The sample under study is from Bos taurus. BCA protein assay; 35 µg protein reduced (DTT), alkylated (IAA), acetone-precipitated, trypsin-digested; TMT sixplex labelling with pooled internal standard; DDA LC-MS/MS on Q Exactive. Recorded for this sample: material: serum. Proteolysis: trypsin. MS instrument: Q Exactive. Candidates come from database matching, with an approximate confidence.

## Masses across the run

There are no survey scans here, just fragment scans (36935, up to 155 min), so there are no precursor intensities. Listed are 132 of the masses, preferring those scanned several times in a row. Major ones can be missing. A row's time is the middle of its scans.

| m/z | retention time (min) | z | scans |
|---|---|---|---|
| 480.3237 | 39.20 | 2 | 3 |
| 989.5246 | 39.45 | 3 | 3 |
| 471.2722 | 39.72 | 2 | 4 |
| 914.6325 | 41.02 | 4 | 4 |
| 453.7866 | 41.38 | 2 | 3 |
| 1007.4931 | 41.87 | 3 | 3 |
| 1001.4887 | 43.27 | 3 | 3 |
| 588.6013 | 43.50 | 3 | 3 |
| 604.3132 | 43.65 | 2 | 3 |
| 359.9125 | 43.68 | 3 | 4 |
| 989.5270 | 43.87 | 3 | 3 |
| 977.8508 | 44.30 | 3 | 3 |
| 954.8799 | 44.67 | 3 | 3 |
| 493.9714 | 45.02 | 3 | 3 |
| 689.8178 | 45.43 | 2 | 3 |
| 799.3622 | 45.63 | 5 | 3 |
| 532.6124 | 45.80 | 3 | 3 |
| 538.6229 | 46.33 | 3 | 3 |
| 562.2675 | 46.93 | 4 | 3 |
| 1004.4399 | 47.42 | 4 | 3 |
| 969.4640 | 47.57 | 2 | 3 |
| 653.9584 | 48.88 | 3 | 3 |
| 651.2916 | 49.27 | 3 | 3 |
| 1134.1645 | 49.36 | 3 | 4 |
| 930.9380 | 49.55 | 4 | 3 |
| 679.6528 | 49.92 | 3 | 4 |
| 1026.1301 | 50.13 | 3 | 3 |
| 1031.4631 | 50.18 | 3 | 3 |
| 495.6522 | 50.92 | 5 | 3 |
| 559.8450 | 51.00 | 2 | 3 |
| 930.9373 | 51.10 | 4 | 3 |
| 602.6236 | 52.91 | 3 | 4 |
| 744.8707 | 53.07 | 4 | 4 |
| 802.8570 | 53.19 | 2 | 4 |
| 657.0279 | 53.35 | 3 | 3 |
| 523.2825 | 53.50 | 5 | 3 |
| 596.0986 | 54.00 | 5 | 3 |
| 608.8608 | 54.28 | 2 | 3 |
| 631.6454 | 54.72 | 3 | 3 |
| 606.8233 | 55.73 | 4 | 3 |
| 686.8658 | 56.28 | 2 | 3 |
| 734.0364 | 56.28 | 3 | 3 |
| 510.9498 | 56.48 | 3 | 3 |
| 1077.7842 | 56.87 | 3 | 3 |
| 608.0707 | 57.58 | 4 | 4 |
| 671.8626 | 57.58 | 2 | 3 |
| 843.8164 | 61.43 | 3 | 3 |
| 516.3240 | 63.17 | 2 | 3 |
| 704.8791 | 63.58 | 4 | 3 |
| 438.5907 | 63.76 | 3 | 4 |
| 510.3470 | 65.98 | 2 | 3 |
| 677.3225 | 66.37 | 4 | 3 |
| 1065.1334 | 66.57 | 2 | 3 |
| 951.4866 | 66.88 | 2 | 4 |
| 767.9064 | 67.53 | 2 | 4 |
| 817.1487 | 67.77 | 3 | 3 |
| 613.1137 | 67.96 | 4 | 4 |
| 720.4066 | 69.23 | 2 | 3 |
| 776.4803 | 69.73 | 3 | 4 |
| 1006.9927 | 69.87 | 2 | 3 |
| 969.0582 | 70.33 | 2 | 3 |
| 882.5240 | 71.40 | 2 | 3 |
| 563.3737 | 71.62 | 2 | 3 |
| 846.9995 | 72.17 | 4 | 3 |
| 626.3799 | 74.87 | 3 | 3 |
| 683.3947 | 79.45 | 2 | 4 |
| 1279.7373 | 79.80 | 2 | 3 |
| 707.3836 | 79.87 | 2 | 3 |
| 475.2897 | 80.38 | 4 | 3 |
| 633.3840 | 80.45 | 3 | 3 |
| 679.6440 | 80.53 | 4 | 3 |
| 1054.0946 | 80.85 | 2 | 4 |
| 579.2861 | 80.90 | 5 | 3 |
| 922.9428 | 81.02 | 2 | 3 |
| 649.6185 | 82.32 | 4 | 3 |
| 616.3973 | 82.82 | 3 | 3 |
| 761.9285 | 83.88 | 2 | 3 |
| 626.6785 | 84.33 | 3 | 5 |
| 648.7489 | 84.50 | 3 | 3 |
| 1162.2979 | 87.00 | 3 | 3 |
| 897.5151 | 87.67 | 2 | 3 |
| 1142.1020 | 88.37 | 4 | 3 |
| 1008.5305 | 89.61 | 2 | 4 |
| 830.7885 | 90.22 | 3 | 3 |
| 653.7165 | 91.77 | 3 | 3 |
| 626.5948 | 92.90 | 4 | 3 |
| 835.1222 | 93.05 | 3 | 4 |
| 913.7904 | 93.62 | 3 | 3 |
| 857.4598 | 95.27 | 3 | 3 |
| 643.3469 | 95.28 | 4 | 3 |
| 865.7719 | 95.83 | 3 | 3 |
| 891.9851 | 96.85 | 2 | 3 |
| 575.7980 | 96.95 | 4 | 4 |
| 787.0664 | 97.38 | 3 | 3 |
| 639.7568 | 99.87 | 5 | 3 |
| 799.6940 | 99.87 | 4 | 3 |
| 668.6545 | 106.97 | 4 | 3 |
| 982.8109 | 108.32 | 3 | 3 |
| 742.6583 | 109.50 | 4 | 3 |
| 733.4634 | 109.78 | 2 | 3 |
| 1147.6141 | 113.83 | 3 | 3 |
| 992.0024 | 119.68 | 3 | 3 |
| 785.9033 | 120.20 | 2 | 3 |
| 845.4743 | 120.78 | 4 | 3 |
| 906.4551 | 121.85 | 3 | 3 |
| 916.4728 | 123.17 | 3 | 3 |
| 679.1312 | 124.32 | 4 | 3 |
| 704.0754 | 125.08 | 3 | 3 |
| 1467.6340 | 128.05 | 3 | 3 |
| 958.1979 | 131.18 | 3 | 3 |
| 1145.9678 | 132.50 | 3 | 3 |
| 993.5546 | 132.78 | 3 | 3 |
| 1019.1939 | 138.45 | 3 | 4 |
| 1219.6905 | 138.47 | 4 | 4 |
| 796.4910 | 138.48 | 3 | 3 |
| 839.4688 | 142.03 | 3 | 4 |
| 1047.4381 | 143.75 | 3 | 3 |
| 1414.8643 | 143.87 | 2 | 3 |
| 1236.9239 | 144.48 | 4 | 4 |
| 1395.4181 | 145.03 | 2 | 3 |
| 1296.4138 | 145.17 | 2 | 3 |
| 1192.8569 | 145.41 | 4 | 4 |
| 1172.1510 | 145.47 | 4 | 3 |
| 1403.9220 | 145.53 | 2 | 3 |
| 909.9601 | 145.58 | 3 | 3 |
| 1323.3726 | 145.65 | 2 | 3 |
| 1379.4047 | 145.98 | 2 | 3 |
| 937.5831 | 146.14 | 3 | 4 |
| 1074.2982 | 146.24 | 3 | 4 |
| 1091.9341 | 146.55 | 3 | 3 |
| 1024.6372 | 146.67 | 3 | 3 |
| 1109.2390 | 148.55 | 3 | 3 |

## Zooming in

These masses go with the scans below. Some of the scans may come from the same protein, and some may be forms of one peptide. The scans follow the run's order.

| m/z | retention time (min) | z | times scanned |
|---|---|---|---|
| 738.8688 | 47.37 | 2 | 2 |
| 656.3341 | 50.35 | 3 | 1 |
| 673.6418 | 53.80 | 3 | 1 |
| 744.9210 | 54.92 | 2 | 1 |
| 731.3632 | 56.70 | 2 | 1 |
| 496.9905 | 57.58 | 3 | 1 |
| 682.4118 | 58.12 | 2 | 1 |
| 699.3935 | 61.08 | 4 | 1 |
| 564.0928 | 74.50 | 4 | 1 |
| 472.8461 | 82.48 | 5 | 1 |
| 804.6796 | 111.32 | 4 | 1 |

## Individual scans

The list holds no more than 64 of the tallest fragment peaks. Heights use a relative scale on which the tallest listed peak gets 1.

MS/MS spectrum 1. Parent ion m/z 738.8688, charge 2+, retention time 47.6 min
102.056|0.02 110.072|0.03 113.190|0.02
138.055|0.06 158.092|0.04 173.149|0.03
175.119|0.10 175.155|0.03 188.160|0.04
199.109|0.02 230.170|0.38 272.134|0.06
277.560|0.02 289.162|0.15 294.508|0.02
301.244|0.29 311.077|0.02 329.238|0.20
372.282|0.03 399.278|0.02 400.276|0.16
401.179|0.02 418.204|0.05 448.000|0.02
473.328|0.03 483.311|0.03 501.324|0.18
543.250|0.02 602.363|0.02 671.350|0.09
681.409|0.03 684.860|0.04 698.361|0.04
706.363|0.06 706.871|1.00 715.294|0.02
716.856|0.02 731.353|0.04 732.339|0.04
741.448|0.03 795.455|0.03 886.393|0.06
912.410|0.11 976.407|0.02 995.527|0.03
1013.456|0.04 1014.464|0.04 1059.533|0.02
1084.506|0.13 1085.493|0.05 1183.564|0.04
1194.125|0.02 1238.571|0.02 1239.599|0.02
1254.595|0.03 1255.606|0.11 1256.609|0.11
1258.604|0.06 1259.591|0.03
Rank 1: [+229.1629]-VATPM[+15.9949]NAEENR
Probability correct: 99%
Ion assignments: {"706.871": "parent-CH4SO²⁺", "230.170": "intact tag", "301.244": "a1", "329.238": "b1", "501.324": "b3", "400.276": "b2", "289.162": "y2", "1084.506": "y10-CH4SO", "912.410": "y8-CH4SO", "175.119": "y1", "272.134": "y2-NH3", "418.204": "y3", "158.092": "y1-NH3", "681.409": "b5-CH4SO", "372.282": "a2", "795.455": "b6-CH4SO", "473.328": "a3", "483.311": "b3-H2O", "976.407": "y8", "401.179": "y3-NH3", "715.294": "y6-NH3", "1059.533": "b8", "102.056": "imm. E"}

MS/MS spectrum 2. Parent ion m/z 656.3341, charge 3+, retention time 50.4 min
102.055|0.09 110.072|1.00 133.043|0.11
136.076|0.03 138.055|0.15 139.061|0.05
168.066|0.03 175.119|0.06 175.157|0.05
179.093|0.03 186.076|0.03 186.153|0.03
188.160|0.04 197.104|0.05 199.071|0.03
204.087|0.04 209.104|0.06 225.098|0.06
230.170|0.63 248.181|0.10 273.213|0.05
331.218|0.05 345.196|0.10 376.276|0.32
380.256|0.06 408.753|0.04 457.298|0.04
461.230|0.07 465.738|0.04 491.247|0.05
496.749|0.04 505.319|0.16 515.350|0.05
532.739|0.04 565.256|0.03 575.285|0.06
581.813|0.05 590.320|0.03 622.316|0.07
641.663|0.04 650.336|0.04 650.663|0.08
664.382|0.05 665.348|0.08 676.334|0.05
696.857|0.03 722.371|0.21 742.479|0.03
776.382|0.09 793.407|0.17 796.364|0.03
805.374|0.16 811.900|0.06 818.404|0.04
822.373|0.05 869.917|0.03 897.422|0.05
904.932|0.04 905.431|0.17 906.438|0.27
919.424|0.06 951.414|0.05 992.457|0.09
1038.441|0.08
Rank 1: [+229.1629]-DTETENC[+57.0215]ENIRK[+229.1629]
Probability correct: 99%
Ion assignments: {"230.170": "intact tag", "376.276": "y1", "805.374": "b5", "133.043": "imm. C(cam)", "345.196": "b1", "102.055": "imm. E", "650.663": "parent-NH3³⁺", "811.900": "y11²⁺", "380.256": "y4²⁺", "919.424": "b6", "575.285": "b3", "676.334": "b4", "515.350": "y2-NH3", "581.813": "y7²⁺", "650.336": "parent-H2O³⁺", "742.479": "y4-NH3", "796.364": "b11²⁺", "696.857": "y9²⁺"}

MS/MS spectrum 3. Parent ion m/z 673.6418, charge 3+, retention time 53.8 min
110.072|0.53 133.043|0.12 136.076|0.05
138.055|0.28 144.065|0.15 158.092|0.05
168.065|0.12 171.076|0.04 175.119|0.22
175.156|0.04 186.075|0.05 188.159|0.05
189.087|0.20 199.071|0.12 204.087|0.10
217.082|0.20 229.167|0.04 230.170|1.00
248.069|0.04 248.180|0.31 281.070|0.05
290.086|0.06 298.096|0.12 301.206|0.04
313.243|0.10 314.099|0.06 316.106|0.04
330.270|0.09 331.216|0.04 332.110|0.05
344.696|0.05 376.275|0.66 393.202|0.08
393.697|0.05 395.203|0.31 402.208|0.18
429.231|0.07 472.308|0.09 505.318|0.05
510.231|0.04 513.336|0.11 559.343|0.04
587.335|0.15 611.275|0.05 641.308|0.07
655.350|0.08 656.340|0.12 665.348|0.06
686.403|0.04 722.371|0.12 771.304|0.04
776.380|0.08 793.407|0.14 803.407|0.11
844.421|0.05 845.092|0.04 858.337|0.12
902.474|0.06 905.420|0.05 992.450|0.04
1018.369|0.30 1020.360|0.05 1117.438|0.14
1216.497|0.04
Rank 1: DTDNK[+229.1629]VVC[+57.0215]SC[+57.0215]TDGYR
Probability correct: 99%
Ion assignments: {"230.170": "intact tag", "395.203": "y3", "1018.369": "y8", "175.119": "y1", "217.082": "b2", "189.087": "a2", "402.208": "b5²⁺", "587.335": "DNK[+229.1629] internal", "1117.438": "y9", "858.337": "y7", "133.043": "imm. C(cam)", "199.071": "b2-H2O", "803.407": "b5", "393.202": "b5-H2O²⁺", "314.099": "b3-H2O", "902.474": "b6", "136.076": "imm. Y", "393.697": "b5-NH3²⁺", "158.092": "y1-NH3", "611.275": "y5", "332.110": "b3", "771.304": "y6", "1216.497": "y10", "510.231": "y4", "686.403": "DNK[+229.1629]V internal"}

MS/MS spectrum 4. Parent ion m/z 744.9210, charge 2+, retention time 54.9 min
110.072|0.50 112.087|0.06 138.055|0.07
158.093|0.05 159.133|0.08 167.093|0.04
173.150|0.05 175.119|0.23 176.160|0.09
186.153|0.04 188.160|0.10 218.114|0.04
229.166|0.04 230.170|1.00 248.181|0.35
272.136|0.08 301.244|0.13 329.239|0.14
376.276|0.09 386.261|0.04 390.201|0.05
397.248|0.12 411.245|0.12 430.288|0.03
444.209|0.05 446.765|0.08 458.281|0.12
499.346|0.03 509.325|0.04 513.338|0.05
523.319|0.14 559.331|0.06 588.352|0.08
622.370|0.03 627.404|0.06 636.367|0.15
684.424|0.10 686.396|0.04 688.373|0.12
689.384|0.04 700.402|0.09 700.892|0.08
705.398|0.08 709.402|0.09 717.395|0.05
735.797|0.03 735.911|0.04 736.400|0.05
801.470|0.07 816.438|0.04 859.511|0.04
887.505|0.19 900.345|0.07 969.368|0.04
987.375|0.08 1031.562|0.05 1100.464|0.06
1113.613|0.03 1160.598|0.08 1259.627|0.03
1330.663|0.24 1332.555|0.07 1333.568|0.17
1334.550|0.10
Rank 1: [+229.1629]-VETEK[+229.1629]PEQA
Probability correct: 99%
Ion assignments: {"230.170": "intact tag", "636.367": "b7²⁺", "329.239": "b1", "523.319": "b5²⁺", "301.244": "a1", "458.281": "b2", "688.373": "b4", "700.402": "b8²⁺", "1160.598": "y8", "801.470": "y5", "559.331": "b3", "1031.562": "y7", "717.395": "ETEK[+229.1629] internal", "444.209": "y4", "736.400": "parent-NH3²⁺", "218.114": "y2", "735.911": "parent-H2O²⁺", "430.288": "a2"}

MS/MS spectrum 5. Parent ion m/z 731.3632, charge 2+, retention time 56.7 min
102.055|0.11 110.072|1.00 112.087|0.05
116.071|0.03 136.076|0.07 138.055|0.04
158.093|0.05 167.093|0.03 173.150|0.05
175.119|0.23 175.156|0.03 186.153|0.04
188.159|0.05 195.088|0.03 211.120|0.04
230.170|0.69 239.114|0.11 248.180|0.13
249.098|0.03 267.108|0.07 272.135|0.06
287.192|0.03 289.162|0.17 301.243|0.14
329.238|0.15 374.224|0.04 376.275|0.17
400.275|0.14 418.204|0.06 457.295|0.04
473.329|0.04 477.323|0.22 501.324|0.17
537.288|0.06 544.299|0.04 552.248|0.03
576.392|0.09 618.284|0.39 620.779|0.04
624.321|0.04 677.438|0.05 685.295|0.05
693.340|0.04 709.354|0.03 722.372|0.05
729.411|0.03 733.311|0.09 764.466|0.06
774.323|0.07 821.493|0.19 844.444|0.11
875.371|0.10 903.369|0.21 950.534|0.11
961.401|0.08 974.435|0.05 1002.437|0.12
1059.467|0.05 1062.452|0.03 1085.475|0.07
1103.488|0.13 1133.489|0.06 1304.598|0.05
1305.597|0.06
Against scan 1, this peptide measures about 15.01 Da lighter. The peaks in common include scan 1's b1, b2, b3, y1, y2 and y3. Moved by the same mass: that scan's y8 to 961.401.
Rank 1: [+229.1629]-VATPMN[+0.9840]AEENR
Probability correct: 99%
Ion assignments: {"230.170": "intact tag", "618.284": "y5", "175.119": "y1", "501.324": "b3", "289.162": "y2", "329.238": "b1", "400.275": "b2", "301.243": "a1", "102.055": "imm. E", "844.444": "b6", "733.311": "y6", "961.401": "y8", "272.135": "y2-NH3", "1133.489": "y10", "418.204": "y3", "112.087": "imm. R-NH3", "158.093": "y1-NH3", "473.329": "a3", "729.411": "b5", "1062.452": "y9"}

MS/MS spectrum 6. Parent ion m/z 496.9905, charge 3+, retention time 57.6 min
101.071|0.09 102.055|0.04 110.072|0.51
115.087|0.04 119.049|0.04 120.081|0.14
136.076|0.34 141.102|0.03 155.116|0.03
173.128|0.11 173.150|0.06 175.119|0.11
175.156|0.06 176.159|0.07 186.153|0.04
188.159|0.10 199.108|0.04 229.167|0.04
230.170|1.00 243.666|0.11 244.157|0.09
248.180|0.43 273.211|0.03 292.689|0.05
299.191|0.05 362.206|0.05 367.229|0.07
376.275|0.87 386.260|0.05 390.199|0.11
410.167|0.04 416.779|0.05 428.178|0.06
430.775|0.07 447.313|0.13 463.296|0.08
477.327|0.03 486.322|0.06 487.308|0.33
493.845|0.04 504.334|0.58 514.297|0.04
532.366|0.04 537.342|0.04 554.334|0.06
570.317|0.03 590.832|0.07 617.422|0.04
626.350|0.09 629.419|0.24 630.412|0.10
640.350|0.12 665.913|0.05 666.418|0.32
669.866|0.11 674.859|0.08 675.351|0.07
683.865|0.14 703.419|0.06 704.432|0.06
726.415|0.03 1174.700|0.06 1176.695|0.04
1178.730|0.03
Rank 1: [+229.1629]-C[+57.0215]IK[+229.1629]PGVK[+229.1629]
Probability correct: 98%
Ion assignments: {"230.170": "intact tag", "376.275": "y1", "629.419": "y4", "390.199": "b1", "430.775": "b3²⁺", "362.206": "a1", "532.366": "y3", "493.845": "y5²⁺"}

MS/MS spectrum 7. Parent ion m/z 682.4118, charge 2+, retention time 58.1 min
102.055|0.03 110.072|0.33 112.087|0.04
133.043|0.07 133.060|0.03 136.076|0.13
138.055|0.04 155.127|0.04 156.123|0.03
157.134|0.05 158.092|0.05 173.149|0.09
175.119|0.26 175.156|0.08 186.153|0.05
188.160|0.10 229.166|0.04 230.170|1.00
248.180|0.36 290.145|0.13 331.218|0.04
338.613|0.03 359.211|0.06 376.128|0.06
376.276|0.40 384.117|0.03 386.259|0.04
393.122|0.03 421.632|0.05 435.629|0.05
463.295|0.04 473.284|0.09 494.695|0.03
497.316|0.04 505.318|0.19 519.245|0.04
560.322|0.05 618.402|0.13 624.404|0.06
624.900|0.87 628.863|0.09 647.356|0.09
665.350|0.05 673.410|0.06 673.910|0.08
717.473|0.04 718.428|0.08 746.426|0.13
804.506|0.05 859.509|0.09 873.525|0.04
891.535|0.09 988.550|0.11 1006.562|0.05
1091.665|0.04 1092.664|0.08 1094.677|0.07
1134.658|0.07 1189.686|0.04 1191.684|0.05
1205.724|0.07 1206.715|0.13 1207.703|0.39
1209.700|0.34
Rank 1: DK[+229.1629]SSVLEK[+229.1629]
Probability correct: 99%
Ion assignments: {"230.170": "intact tag", "624.900": "y7²⁺", "376.276": "y1", "505.318": "y2", "746.426": "b5", "618.402": "y3", "988.550": "b7", "891.535": "y6", "647.356": "b4", "859.509": "b6", "673.910": "parent-H2O²⁺ isotope", "718.428": "a5", "673.410": "parent-H2O²⁺", "804.506": "y5", "560.322": "b3", "717.473": "y4", "873.525": "y6-H2O", "102.055": "imm. E"}

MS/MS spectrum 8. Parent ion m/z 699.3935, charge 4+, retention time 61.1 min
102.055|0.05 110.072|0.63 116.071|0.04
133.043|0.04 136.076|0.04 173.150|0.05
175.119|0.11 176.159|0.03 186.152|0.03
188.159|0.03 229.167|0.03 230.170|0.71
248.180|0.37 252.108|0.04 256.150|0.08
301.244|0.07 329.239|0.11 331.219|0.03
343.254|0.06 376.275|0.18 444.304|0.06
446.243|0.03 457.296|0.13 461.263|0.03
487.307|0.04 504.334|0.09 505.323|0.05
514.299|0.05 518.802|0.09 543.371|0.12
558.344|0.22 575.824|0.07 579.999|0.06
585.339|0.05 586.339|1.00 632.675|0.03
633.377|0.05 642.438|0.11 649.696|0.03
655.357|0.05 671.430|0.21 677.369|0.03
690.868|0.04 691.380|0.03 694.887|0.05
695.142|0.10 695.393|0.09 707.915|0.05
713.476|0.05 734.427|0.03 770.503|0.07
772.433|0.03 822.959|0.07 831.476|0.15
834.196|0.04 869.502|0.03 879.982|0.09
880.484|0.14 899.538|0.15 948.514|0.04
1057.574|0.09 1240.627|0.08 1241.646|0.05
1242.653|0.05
Rank 1: [+229.1629]-ITVVAGEHNTEK[+229.1629]PEPTEQK[+229.1629]
Probability correct: 99%
Ion assignments: {"230.170": "intact tag", "110.072": "imm. H", "376.275": "y1", "899.538": "b7", "831.476": "y5", "880.484": "y11²⁺ isotope", "543.371": "b3", "642.438": "b4", "695.142": "parent-NH3⁴⁺", "1057.574": "y7", "504.334": "y2", "879.982": "y11²⁺", "695.393": "parent-NH3⁴⁺ isotope", "518.802": "b8²⁺", "575.824": "b9²⁺", "770.503": "b6", "822.959": "y10²⁺", "444.304": "b2", "579.999": "b12³⁺", "343.254": "b1", "102.055": "imm. E", "707.915": "y8²⁺", "633.377": "y3", "713.476": "b5", "694.887": "parent-H2O⁴⁺", "690.868": "b11²⁺", "487.307": "y2-NH3", "948.514": "y12²⁺", "734.427": "y4", "632.675": "y12³⁺", "772.433": "y9²⁺", "869.502": "b12²⁺"}

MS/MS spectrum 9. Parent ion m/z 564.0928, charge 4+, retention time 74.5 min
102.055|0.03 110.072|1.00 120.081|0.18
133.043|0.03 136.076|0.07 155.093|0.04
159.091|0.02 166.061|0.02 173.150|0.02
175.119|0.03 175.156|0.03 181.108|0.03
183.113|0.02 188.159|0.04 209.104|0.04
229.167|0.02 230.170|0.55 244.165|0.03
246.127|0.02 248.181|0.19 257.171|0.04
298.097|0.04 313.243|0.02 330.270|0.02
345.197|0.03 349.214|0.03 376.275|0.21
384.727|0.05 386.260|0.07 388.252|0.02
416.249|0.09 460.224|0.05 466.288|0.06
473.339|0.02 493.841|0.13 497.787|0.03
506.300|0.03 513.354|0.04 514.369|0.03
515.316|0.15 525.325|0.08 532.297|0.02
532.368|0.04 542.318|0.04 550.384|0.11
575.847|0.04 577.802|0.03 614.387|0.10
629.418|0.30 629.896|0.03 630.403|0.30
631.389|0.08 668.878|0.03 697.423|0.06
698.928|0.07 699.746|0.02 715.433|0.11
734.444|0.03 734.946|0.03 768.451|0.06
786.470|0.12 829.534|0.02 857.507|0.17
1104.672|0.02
Compared with scan 6, this peptide measures about 764.39 Da heavier. The peaks in common include scan 6's y1, y3, y4 and y5²⁺.
Rank 1: [+229.1629]-WVVTAAHC[+57.0215]IK[+229.1629]PGVK[+229.1629]
Probability correct: 99%
Ion assignments: {"110.072": "imm. H", "230.170": "intact tag", "630.403": "y7²⁺", "629.418": "y4", "376.275": "y1", "857.507": "b6", "515.316": "b2", "493.841": "y5²⁺", "786.470": "b5", "550.384": "y6²⁺", "715.433": "b4", "614.387": "b3", "416.249": "b1", "698.928": "y8²⁺", "466.288": "y8³⁺", "697.423": "b4-H2O", "298.097": "HC[+57.0215] internal", "542.318": "b10³⁺", "532.368": "y3", "209.104": "AH internal", "577.802": "b8²⁺", "133.043": "imm. C(cam)", "497.787": "b7²⁺", "734.946": "y9²⁺ isotope", "181.108": "AH-CO internal", "734.444": "y9²⁺", "159.091": "imm. W", "388.252": "a1"}

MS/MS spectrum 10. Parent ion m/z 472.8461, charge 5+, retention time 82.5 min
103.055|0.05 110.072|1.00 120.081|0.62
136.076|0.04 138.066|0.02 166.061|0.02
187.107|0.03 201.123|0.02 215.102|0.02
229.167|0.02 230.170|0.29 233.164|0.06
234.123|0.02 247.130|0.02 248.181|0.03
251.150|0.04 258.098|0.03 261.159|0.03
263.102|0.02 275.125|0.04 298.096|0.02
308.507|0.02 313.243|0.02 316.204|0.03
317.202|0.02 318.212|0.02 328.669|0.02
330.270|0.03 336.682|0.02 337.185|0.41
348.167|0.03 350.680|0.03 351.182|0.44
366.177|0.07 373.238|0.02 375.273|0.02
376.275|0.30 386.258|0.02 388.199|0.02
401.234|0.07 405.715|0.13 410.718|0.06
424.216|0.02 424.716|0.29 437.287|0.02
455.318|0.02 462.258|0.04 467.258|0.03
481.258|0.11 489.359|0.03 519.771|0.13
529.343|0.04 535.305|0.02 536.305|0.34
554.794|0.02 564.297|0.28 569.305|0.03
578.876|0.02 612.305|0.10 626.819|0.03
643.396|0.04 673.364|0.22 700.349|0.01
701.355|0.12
Rank 1: [+229.1629]-GNYHFLFDVDLHHC[+57.0215]K[+229.1629]
Probability correct: 99%
Ion assignments: {"110.072": "imm. H", "120.081": "imm. F", "351.182": "b4²⁺", "337.185": "y3²⁺", "536.305": "y2", "376.275": "y1", "230.170": "intact tag", "424.716": "b5²⁺", "564.297": "b3", "673.364": "y3", "405.715": "y4²⁺", "519.771": "y6²⁺", "701.355": "b4", "481.258": "b6²⁺", "612.305": "b8²⁺", "366.177": "DLH internal", "401.234": "b2", "233.164": "FL-CO internal", "275.125": "HH internal", "136.076": "imm. Y", "251.150": "LH internal", "462.258": "y5²⁺", "187.107": "DV-CO internal", "261.159": "FL internal", "569.305": "y7²⁺", "626.819": "y8²⁺", "298.096": "HC[+57.0215] internal", "263.102": "FD internal", "308.507": "y5³⁺", "554.794": "b7²⁺", "215.102": "DV internal", "247.130": "HH-CO internal", "328.669": "y3-NH3²⁺", "373.238": "a2", "700.349": "y9²⁺"}

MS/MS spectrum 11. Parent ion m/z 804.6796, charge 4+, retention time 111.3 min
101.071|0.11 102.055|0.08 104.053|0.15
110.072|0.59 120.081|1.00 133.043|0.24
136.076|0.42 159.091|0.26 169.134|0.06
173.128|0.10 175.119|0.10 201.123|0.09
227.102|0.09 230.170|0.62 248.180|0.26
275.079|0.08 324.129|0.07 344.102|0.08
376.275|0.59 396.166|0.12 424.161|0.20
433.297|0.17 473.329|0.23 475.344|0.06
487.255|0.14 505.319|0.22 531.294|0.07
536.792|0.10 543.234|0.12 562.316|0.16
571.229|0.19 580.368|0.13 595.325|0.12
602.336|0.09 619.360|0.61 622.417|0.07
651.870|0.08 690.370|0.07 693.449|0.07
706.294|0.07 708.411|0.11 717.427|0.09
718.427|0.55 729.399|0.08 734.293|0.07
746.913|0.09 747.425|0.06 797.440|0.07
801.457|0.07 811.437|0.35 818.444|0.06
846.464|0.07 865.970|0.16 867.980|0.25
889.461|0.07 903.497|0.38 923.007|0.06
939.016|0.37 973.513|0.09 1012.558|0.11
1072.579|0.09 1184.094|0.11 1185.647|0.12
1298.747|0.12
Rank 1: [+229.1629]-GQFPWQVLLHGEIAAFC[+57.0215]GGSIVNEK[+229.1629]
Probability correct: 99%
Ion assignments: {"120.081": "imm. F", "230.170": "intact tag", "619.360": "y3", "110.072": "imm. H", "376.275": "y1", "718.427": "y4", "903.497": "b14²⁺", "939.016": "b15²⁺", "811.437": "b12²⁺", "159.091": "imm. W", "867.980": "b13²⁺", "133.043": "imm. C(cam)", "505.319": "y2", "562.316": "b3", "1298.747": "b9", "1185.647": "b8", "1012.558": "b16²⁺", "101.071": "imm. Q", "1184.094": "b20-H2O²⁺", "173.128": "SI-CO internal", "746.913": "b11²⁺", "1072.579": "b7", "201.123": "SI internal", "973.513": "b6", "602.336": "y3-NH3", "102.055": "imm. E", "275.079": "C[+57.0215]GG internal", "324.129": "HGE internal"}

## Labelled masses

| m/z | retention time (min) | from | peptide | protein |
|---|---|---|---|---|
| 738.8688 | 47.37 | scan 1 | [+229.1629]-VATPM[+15.9949]NAEENR | MBL |
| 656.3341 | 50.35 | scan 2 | [+229.1629]-DTETENC[+57.0215]ENIRK[+229.1629] | MBL |
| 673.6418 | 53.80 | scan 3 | DTDNK[+229.1629]VVC[+57.0215]SC[+57.0215]TDGYR | F9 |
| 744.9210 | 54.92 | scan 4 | [+229.1629]-VETEK[+229.1629]PEQA | Protein HP-20 homolog (Q2KIT0) |
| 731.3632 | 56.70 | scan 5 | [+229.1629]-VATPMN[+0.9840]AEENR | MBL |
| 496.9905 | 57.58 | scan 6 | [+229.1629]-C[+57.0215]IK[+229.1629]PGVK[+229.1629] | F9 |
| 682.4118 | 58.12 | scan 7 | DK[+229.1629]SSVLEK[+229.1629] | Protein HP-20 homolog (Q2KIT0) |
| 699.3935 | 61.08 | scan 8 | [+229.1629]-ITVVAGEHNTEK[+229.1629]PEPTEQK[+229.1629] | F9 |
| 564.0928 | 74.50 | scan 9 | [+229.1629]-WVVTAAHC[+57.0215]IK[+229.1629]PGVK[+229.1629] | F9 |
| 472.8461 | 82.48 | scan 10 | [+229.1629]-GNYHFLFDVDLHHC[+57.0215]K[+229.1629] | Protein HP-20 homolog (Q2KIT0) |
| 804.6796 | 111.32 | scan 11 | [+229.1629]-GQFPWQVLLHGEIAAFC[+57.0215]GGSIVNEK[+229.1629] | F9 |

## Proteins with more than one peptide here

- Scans 1, 2 and 5: 2 peptides of Mannose-binding protein C (MBL, O02659). These scans cover residues 21-32 and 163-173 of its 249 residues.
- Scans 3, 6, 8, 9 and 11: 5 peptides of Coagulation factor IX (F9, P00741). These scans cover residues 148-162 and 237-294 of its 462 residues.
- Scans 4, 7 and 10: 3 peptides of Protein HP-20 homolog (Q2KIT0). These scans cover residues 112-126, 134-141 and 172-180 of its 191 residues.